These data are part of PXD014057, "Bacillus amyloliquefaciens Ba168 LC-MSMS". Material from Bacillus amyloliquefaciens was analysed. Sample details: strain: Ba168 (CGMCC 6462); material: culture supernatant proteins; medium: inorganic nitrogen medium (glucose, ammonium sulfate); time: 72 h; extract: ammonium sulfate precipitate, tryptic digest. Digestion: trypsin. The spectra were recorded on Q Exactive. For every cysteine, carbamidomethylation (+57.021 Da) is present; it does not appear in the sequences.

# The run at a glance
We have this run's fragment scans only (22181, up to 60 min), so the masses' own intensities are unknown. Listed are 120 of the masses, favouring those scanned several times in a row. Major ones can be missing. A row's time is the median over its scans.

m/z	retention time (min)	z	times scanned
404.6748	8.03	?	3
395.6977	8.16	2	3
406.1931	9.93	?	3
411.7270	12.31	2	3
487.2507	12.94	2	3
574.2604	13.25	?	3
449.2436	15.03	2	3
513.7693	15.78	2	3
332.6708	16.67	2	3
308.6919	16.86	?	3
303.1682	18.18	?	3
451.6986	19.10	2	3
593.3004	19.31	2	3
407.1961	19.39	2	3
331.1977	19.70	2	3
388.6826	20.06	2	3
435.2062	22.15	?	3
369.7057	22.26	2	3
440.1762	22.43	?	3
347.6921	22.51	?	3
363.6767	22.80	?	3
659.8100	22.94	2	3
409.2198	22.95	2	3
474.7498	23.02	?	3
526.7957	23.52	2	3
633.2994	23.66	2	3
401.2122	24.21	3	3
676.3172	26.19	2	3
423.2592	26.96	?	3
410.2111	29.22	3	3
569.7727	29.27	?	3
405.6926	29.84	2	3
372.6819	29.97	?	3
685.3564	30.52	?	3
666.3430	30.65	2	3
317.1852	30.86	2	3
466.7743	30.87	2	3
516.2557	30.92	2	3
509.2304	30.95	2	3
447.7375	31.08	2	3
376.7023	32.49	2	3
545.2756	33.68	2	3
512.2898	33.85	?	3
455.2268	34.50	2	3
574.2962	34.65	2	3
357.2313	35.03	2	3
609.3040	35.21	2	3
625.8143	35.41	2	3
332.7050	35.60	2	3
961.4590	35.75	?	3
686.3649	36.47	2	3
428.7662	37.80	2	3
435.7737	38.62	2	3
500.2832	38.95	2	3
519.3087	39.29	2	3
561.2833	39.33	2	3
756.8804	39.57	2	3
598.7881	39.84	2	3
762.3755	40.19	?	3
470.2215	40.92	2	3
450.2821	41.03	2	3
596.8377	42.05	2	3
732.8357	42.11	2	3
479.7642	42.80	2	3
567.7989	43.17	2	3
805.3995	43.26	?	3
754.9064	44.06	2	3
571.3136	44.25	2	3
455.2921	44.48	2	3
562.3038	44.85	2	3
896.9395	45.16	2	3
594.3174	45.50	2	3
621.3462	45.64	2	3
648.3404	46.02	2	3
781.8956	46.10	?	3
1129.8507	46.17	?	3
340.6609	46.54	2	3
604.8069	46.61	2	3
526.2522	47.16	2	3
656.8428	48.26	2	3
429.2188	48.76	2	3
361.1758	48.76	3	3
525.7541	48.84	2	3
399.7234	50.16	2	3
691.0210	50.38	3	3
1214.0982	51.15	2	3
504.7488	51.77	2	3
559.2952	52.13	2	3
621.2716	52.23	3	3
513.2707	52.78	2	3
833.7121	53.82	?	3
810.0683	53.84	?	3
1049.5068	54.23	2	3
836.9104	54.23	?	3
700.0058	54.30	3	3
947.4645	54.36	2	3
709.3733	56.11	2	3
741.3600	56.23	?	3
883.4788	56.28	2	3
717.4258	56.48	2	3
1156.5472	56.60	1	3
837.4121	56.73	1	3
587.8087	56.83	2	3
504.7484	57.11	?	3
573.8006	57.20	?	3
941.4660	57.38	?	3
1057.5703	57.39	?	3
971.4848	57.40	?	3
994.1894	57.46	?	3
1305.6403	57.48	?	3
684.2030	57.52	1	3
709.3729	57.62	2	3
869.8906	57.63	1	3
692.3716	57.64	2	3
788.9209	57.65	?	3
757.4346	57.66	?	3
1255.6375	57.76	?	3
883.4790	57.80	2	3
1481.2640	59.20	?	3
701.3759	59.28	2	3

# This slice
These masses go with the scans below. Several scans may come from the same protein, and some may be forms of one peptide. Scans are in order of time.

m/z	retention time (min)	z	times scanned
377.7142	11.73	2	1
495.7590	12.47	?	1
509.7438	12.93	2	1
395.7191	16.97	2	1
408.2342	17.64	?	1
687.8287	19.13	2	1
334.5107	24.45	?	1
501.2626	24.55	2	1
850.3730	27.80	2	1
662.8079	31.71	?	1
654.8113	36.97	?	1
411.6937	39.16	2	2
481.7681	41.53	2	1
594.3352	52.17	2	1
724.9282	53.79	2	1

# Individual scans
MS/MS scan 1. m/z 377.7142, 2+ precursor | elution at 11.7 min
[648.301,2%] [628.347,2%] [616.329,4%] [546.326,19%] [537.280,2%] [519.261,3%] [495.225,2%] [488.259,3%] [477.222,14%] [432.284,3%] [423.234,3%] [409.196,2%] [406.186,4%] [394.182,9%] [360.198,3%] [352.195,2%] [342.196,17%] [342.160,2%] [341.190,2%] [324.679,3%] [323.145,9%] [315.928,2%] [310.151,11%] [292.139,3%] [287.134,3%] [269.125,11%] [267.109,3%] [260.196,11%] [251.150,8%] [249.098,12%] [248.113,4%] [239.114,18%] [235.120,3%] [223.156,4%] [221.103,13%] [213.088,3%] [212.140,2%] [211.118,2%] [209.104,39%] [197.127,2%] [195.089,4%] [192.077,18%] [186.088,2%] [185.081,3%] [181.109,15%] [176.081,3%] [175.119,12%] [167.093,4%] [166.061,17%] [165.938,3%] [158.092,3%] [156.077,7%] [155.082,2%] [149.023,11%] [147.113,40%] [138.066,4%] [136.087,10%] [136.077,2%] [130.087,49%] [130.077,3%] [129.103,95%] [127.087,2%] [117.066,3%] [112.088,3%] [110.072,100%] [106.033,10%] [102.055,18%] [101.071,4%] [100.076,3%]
Call: AHNATIK, very strong, 99%
Fragment assignments: imm(H) at 110.072, y1-H2O at 129.103, y1-NH3 at 130.087, y1 at 147.113, internal NA-CO at 158.092, a2 at 181.109, internal NA at 186.088, b2 at 209.104, b5-H2O 2+ at 239.114, y2 at 260.196, internal NAT-H2O at 269.125, internal NAT at 287.134, b3 at 323.145, y6 2+ at 342.196, b4 at 394.182, y4 at 432.284, b5-H2O at 477.222, b5 at 495.225, y5 at 546.326

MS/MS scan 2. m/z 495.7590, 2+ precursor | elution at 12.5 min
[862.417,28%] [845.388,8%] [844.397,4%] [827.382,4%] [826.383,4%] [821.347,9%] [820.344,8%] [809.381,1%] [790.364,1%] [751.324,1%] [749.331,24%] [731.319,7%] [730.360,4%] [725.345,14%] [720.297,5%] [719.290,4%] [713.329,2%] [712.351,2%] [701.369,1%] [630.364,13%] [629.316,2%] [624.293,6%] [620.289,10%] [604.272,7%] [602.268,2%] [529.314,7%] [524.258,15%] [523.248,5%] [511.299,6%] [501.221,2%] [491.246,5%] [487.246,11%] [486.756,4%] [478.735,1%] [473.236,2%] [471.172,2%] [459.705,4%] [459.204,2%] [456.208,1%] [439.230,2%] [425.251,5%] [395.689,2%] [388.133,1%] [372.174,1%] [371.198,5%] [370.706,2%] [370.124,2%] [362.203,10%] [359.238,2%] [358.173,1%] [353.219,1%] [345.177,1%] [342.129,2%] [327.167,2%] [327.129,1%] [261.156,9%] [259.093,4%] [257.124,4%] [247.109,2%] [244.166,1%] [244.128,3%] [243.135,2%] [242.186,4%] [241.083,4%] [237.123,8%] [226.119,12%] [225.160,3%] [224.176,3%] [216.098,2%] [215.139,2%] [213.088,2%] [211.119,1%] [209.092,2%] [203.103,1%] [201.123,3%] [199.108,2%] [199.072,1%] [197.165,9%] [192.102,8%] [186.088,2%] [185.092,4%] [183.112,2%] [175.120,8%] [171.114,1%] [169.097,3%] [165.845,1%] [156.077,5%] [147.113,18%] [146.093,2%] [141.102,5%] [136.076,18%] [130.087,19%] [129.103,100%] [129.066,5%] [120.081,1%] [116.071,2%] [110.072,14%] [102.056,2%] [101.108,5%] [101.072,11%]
Call: KLEEETNK, very strong, 99%
Fragment assignments: a1 at 101.108, imm(E) at 102.056, y1-H2O at 129.103, y1-NH3 at 130.087, y1 at 147.113, b2-H2O at 224.176, b2-NH3 at 225.160, y4-H2O 2+ at 237.123, b2 at 242.186, y2-NH3 at 244.128, y2 at 261.156, y3-NH3 at 345.177, b3-H2O at 353.219, y3 at 362.203, internal EEE-H2O at 370.124, internal LEE at 372.174, internal EEE at 388.133, y4-H2O at 473.236, precursor-H2O 2+ at 486.756, precursor-NH3 2+ at 487.246, y4 at 491.246, internal LEEE at 501.221, y5-H2O at 602.268, y5 at 620.289, b5 at 629.316, b6-H2O at 712.351, b6-NH3 at 713.329, b6 at 730.360, y6-H2O at 731.319, y6 at 749.331, b7-H2O at 826.383, b7-NH3 at 827.382, b7 at 844.397, y7-NH3 at 845.388, y7 at 862.417

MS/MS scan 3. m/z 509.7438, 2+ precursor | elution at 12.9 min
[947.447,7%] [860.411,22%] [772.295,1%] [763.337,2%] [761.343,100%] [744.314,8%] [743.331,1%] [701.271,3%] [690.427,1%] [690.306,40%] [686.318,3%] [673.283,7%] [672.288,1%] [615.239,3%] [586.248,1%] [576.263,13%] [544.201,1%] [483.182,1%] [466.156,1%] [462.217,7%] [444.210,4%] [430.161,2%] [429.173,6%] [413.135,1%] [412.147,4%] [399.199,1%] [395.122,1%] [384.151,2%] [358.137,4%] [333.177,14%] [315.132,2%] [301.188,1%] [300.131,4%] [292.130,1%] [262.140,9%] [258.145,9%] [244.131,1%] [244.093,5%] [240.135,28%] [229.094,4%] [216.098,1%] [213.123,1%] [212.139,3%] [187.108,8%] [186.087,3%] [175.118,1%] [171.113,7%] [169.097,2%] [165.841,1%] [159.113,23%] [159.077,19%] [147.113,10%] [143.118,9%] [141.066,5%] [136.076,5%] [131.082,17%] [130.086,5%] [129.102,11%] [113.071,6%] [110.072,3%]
Call: ASVANNEADK, very strong, 99%
Fragment assignments: y1-H2O at 129.102, y1-NH3 at 130.086, a2 at 131.082, b2-H2O at 141.066, internal VA-CO at 143.118, y1 at 147.113, b2 at 159.077, internal SV-CO at 159.113, internal SV-H2O at 169.097, internal VA at 171.113, internal AN at 186.087, internal SV at 187.108, internal NE-CO at 216.098, internal NN at 229.094, b3-H2O at 240.135, internal NE at 244.093, y2-H2O at 244.131, b3 at 258.145, y2 at 262.140, internal ANN at 300.131, internal NEA at 315.132, y3 at 333.177, internal NNE at 358.137, internal VANN at 399.199, internal ANNE at 429.173, internal NEAD at 430.161, y4-H2O at 444.210, y4 at 462.217, y5 at 576.263, y6-NH3 at 673.283, y6 at 690.306, y7-H2O at 743.331, y7-NH3 at 744.314, y7 at 761.343, y8 at 860.411, y9 at 947.447

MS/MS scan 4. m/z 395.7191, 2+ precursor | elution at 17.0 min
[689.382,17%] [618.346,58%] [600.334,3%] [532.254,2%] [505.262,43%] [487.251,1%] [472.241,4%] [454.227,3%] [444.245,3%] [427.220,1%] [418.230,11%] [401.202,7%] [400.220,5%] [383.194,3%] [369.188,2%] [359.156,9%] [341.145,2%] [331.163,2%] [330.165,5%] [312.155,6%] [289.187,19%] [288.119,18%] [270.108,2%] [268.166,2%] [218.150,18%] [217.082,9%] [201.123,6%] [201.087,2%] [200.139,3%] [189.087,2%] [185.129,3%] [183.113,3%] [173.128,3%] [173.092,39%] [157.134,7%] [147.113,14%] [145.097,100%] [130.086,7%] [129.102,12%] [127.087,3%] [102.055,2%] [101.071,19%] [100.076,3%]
Call: TALSEAAK, very strong, 99%
Fragment assignments: imm(E) at 102.055, y1-H2O at 129.102, y1-NH3 at 130.086, a2 at 145.097, y1 at 147.113, internal AL-CO at 157.134, b2 at 173.092, internal AL at 185.129, internal SE-CO at 189.087, y2-H2O at 200.139, internal EA at 201.087, y2-NH3 at 201.123, internal SE at 217.082, y2 at 218.150, b3-H2O at 268.166, internal SEA-H2O at 270.108, internal SEA at 288.119, y3 at 289.187, internal LSE-H2O at 312.155, internal LSE at 330.165, internal SEAA at 359.156, y4-H2O at 400.220, y4-NH3 at 401.202, y4 at 418.230, y5-H2O at 487.251, y5 at 505.262, y6-H2O at 600.334, y6 at 618.346, y7 at 689.382

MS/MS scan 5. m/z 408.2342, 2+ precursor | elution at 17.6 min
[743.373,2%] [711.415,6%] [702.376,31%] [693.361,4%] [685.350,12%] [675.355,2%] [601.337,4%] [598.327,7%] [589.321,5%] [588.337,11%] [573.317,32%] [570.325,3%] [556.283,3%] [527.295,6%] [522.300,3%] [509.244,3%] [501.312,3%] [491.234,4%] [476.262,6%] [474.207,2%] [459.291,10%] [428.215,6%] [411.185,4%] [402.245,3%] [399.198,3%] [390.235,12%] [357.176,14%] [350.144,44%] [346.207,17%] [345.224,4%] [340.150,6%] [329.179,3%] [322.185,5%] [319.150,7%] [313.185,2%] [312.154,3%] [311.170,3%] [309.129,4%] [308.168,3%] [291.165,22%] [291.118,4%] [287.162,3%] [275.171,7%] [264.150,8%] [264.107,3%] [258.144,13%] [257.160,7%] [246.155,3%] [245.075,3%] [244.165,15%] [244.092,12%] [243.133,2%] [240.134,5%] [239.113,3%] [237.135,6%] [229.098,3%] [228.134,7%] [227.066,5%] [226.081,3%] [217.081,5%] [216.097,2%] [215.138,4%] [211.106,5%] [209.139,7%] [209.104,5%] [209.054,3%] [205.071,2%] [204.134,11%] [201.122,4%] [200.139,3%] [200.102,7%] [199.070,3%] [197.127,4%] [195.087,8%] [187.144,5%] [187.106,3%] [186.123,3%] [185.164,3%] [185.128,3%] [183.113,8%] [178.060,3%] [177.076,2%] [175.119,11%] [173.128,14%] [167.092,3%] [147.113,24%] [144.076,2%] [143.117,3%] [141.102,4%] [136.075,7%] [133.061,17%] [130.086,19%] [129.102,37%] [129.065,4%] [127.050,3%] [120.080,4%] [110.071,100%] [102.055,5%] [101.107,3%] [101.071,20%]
Call: INELAQK, very strong, 99%
Fragment assignments: imm(Q) at 101.071, imm(K) at 101.107, imm(E) at 102.055, y1-H2O at 129.102, y1-NH3 at 130.086, y1 at 147.113, a2 at 200.139, b2-NH3 at 211.106, b2 at 228.134, y2-H2O at 257.160, y2-NH3 at 258.144, y2 at 275.171, internal LAQ at 313.185, a3 at 329.179, b3-NH3 at 340.150, y3 at 346.207, b3 at 357.176, internal NELA at 428.215, y4 at 459.291, y5-H2O at 570.325, y5 at 588.337, y6-NH3 at 685.350, y6 at 702.376

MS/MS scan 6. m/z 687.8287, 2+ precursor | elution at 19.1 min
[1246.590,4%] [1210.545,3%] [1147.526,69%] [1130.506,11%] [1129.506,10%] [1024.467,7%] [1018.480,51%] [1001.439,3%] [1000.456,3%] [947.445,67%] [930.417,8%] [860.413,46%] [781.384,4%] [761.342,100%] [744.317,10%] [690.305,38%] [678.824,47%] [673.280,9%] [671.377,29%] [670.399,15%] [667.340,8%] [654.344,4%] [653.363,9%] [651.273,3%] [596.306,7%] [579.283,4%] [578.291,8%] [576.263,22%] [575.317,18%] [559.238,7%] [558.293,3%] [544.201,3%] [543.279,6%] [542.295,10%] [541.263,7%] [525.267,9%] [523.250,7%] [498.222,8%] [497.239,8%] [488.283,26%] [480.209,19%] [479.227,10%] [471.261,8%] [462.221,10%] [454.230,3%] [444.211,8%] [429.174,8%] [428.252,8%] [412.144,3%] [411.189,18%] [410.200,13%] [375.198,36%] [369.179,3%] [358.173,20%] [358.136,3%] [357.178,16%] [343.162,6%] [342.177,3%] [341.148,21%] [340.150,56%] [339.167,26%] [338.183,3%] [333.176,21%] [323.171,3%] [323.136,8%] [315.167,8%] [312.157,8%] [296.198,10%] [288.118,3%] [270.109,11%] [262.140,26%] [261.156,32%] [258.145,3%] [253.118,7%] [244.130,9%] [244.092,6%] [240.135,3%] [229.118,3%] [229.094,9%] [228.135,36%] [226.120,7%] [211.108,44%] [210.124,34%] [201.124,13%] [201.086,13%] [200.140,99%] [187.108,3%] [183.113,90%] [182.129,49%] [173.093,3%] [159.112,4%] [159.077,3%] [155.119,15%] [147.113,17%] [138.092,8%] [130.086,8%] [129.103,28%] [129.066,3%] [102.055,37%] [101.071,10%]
Against scan 3, this peptide measures about 356.17 Da heavier. Shared peaks include scan 3's y2, y3, y4, y5, y6, y7, y8 and y9.
Call: QVEASVANNEADK, very strong, 99%
Fragment assignments: a1 at 101.071, imm(E) at 102.055, y1-H2O at 129.103, y1-NH3 at 130.086, y1 at 147.113, internal AS at 159.077, internal SV-CO at 159.112, internal EA-CO at 173.093, internal SV at 187.108, a2 at 200.140, internal EA at 201.086, internal VE-CO at 201.124, b2-H2O at 210.124, b2-NH3 at 211.108, b2 at 228.135, internal NN at 229.094, internal VE at 229.118, internal ASV-H2O at 240.135, internal NE at 244.092, y2-H2O at 244.130, internal ASV at 258.145, y2 at 262.140, internal EAS-H2O at 270.109, internal EAS at 288.118, y3-H2O at 315.167, y3 at 333.176, b3-H2O at 339.167, b3-NH3 at 340.150, b3 at 357.178, internal NNE at 358.136, b4-H2O at 410.200, b4-NH3 at 411.189, internal ANNE at 429.174, y4-H2O at 444.211, y4 at 462.221, b5-H2O at 497.239, b5-NH3 at 498.222, y5-NH3 at 559.238, y5 at 576.263, b6-H2O at 596.306, b7-H2O at 667.340, y6-NH3 at 673.280, precursor-H2O 2+ at 678.824, y6 at 690.305, y7-NH3 at 744.317, y7 at 761.342, b8-H2O at 781.384, y8 at 860.413, y9-NH3 at 930.417, y9 at 947.445, y10 at 1018.480, b10-H2O at 1024.467, y11-H2O at 1129.506, y11-NH3 at 1130.506, y11 at 1147.526, b12-H2O at 1210.545, y12 at 1246.590

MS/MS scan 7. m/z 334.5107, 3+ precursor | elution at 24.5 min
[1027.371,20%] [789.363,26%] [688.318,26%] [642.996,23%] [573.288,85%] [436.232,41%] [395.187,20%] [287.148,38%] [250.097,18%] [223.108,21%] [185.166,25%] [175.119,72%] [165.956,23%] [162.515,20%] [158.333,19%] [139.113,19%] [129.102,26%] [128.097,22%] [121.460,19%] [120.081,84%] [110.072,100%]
Call: VLTDHNFR, very strong, 99%
Fragment assignments: imm(H) at 110.072, imm(F) at 120.081, y1 at 175.119, a2 at 185.166, y4 2+ at 287.148, y6 2+ at 395.187, y3 at 436.232, y4 at 573.288, y5 at 688.318, y6 at 789.363

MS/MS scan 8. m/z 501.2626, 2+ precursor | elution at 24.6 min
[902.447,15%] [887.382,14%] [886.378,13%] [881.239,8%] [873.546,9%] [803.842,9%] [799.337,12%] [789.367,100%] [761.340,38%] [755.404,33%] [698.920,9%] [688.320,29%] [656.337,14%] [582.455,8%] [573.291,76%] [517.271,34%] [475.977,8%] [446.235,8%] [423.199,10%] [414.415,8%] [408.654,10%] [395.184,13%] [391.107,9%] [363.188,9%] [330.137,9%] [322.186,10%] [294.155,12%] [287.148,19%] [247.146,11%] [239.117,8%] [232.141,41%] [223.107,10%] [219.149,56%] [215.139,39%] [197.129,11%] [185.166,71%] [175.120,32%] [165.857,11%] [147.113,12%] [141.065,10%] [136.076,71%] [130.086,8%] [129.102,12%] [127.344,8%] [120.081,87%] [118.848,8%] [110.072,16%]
Same neutral mass as scan 7, in a different charge state and at about the same time. Shared peaks include that scan's y1, y4, y4 2+, y5, y6 and y6 2+.
Call: VLTDHNFR, very strong, 99%
Fragment assignments: imm(H) at 110.072, imm(F) at 120.081, y1 at 175.120, a2 at 185.166, internal LT-H2O at 197.129, internal LT at 215.139, y4 2+ at 287.148, y2 at 322.186, y6 2+ at 395.184, y4 at 573.291, y5 at 688.320, y6 at 789.367, y7 at 902.447

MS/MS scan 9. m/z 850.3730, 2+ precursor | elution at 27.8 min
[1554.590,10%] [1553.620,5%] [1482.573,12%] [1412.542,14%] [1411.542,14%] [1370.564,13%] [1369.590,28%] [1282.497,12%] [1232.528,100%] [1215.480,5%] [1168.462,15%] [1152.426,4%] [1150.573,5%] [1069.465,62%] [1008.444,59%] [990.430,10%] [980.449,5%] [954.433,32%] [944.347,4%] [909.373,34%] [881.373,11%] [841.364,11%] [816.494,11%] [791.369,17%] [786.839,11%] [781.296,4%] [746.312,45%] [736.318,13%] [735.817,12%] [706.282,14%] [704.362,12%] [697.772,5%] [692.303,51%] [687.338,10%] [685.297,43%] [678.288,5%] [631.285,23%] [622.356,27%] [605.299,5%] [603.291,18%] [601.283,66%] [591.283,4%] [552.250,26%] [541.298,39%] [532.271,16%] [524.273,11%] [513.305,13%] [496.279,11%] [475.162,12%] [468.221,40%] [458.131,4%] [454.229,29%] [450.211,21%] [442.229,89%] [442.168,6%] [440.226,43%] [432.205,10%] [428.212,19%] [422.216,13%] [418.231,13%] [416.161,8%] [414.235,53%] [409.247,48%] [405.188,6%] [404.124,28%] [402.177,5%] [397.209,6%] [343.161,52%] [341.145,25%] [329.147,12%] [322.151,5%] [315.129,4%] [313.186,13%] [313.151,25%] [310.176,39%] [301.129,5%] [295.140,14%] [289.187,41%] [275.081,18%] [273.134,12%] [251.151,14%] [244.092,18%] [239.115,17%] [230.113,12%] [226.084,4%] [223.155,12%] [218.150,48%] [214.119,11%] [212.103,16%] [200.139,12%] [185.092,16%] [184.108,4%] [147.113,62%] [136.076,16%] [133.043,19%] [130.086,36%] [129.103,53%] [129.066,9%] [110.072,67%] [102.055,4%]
Call: GATTHYDYVCNEAAK, very strong, 99%
Fragment assignments: imm(E) at 102.055, imm(H) at 110.072, b2 at 129.066, y1-H2O at 129.103, y1-NH3 at 130.086, imm(C(cam)) at 133.043, imm(Y) at 136.076, y1 at 147.113, y2-H2O at 200.139, b3-H2O at 212.103, y2 at 218.150, internal NE-H2O at 226.084, b3 at 230.113, internal TH at 239.115, internal NE at 244.092, internal HY-CO at 273.134, internal CN at 275.081, y3 at 289.187, internal HY at 301.129, b4-H2O at 313.151, internal NEA at 315.129, internal THY at 402.177, internal CNE at 404.124, y4 at 418.231, a5 at 440.226, b5-H2O at 450.211, b5 at 468.221, internal CNEA at 475.162, y5 at 532.271, a6 at 603.291, b6 at 631.285, y11 2+ at 685.297, y6 at 692.303, b12-NH3 2+ at 697.772, b12 2+ at 706.282, y12 2+ at 735.817, y12 2+ isotope at 736.318, b7 at 746.312, y7 at 791.369, precursor-H2O 2+ at 841.364, a8 at 881.373, b8 at 909.373, y8 at 954.433, a9 at 980.449, b9-H2O at 990.430, b9 at 1008.444, y9 at 1069.465, b10 at 1168.462, y10-NH3 at 1215.480, y10 at 1232.528, b11 at 1282.497, y11 at 1369.590, b12 at 1411.542, b12 isotope at 1412.542, b13 at 1482.573, b14 at 1553.620

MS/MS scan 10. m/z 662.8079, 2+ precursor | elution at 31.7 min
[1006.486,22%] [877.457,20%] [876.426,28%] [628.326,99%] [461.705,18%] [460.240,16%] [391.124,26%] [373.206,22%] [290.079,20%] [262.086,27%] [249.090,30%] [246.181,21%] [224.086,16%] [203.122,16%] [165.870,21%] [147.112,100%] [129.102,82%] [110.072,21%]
Call: M(ox)TAETFPASPEK, strong, 90%
Fragment assignments: y1-H2O at 129.102, y1 at 147.112, b2 at 249.090, y3 at 373.206, y4 at 460.240, y6 at 628.326

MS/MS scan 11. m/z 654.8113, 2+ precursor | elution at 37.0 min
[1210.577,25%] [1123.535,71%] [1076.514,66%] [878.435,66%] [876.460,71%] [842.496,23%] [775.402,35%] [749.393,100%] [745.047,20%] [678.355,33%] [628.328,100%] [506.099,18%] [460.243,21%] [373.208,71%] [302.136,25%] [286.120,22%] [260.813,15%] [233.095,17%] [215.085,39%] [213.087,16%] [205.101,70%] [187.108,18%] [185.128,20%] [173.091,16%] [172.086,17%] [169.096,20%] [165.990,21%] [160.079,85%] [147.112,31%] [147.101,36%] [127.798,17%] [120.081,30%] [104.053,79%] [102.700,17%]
Compared with scan 10, this peptide measures about 15.99 Da lighter. Recurring here: that scan's y1, y3, y4 and y6. Shifted by that mass: that scan's b2 to 233.095.
Call: MTAETFPASPEK, very strong, 99%
Fragment assignments: imm(M) at 104.053, imm(F) at 120.081, y1 at 147.112, internal PA at 169.096, internal TA at 173.091, a2 at 205.101, b2-H2O at 215.085, b2 at 233.095, b3-H2O at 286.120, internal TAE at 302.136, y3 at 373.208, y4 at 460.243, y6 at 628.328, y7 at 775.402, y8 at 876.460, y10 at 1076.514

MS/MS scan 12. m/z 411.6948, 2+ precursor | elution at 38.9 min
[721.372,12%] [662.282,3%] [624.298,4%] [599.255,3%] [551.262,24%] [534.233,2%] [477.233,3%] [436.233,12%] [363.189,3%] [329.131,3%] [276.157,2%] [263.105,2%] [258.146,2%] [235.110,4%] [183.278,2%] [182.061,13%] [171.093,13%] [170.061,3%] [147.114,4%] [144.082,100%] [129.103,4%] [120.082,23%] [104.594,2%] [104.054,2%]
Call: not identified

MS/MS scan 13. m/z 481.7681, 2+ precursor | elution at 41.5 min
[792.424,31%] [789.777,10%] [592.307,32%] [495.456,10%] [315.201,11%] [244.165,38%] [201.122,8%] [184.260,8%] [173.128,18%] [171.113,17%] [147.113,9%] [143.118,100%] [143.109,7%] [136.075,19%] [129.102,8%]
Call: GLSLYNAPK, very strong, 99%
Fragment assignments: y1-H2O at 129.102, imm(Y) at 136.075, a2 at 143.118, y1 at 147.113, b2 at 171.113, internal LS-CO at 173.128, internal LS at 201.122, y2 at 244.165, y3 at 315.201, y5 at 592.307, y7 at 792.424

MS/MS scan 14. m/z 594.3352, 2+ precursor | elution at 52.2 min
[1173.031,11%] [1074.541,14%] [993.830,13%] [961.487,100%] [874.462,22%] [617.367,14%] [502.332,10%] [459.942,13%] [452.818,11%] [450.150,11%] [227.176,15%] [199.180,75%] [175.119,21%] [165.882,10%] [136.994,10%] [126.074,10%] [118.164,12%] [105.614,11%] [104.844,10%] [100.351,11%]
Call: LLSGAEDTLIR, very strong, 99%
Fragment assignments: y1 at 175.119, a2 at 199.180, b2 at 227.176, y4 at 502.332, y5 at 617.367, y8 at 874.462, y9 at 961.487

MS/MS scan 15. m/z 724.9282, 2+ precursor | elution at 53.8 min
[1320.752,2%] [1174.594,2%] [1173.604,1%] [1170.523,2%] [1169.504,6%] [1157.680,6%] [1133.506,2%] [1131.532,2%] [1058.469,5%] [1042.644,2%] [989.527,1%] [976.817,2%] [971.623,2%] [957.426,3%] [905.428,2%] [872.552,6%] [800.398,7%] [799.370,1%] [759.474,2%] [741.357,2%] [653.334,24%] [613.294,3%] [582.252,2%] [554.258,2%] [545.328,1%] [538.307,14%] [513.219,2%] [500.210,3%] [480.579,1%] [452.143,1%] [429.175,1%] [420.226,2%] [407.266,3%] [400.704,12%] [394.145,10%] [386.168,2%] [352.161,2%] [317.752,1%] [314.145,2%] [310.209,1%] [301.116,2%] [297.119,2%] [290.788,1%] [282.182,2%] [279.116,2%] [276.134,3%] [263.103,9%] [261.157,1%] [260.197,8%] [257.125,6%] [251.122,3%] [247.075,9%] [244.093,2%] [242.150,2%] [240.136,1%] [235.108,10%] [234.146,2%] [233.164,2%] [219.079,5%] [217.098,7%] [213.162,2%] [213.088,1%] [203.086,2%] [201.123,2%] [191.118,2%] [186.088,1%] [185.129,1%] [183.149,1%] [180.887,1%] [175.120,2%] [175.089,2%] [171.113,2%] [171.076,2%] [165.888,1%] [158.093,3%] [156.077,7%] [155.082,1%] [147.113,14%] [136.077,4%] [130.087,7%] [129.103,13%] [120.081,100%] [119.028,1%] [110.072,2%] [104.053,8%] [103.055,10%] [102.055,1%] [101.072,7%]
Call: KYDAVITLGTVIR, strong, 90%
Fragment assignments: imm(Y) at 136.077, y1-NH3 at 158.093, y1 at 175.120, y7 at 759.474, y8 at 872.552, y9 at 971.623, y10 at 1042.644, y11 at 1157.680, y12 at 1320.752

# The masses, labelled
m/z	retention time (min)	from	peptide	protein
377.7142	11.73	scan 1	AHNATIK	rpsT
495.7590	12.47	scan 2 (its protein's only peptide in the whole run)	KLEEETNK	Quinol monooxygenase (A0AAP4DIE3) (rests on one peptide)
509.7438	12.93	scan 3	ASVANNEADK	rpsT
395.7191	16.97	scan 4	TALSEAAK	rpsT
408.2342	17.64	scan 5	INELAQK	UPF0291 protein BKP66_00310 (A0A9Q3LFM2)
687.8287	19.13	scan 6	QVEASVANNEADK	rpsT
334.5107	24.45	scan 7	VLTDHNFR	darA
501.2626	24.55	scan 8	VLTDHNFR	darA
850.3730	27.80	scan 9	GATTHYDYVCNEAAK	ribH
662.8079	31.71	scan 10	M(ox)TAETFPASPEK	ctaE
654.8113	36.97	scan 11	MTAETFPASPEK	ctaE
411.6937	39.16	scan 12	unassigned	-
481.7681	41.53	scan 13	GLSLYNAPK	ctaE
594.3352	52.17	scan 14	LLSGAEDTLIR	ribH
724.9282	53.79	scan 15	KYDAVITLGTVIR	ribH

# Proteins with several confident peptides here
- Scans 1, 3, 4 and 6: 4 peptides of Small ribosomal subunit protein bS20 (rpsT, A0A0D7XPL0). These scans cover residues 19-25, 34-46 and 49-56 of its 88 residues.
- Scans 9, 14 and 15: 3 peptides of 6,7-dimethyl-8-ribityllumazine synthase (ribH, Q44681). These scans cover residues 30-40 and 71-98 of its 154 residues.
- Scans 10, 11 and 13: 2 peptides of Cytochrome c oxidase subunit III (ctaE, A0AAP3YDS4). These scans cover residues 7-18 and 170-178 of its 207 residues.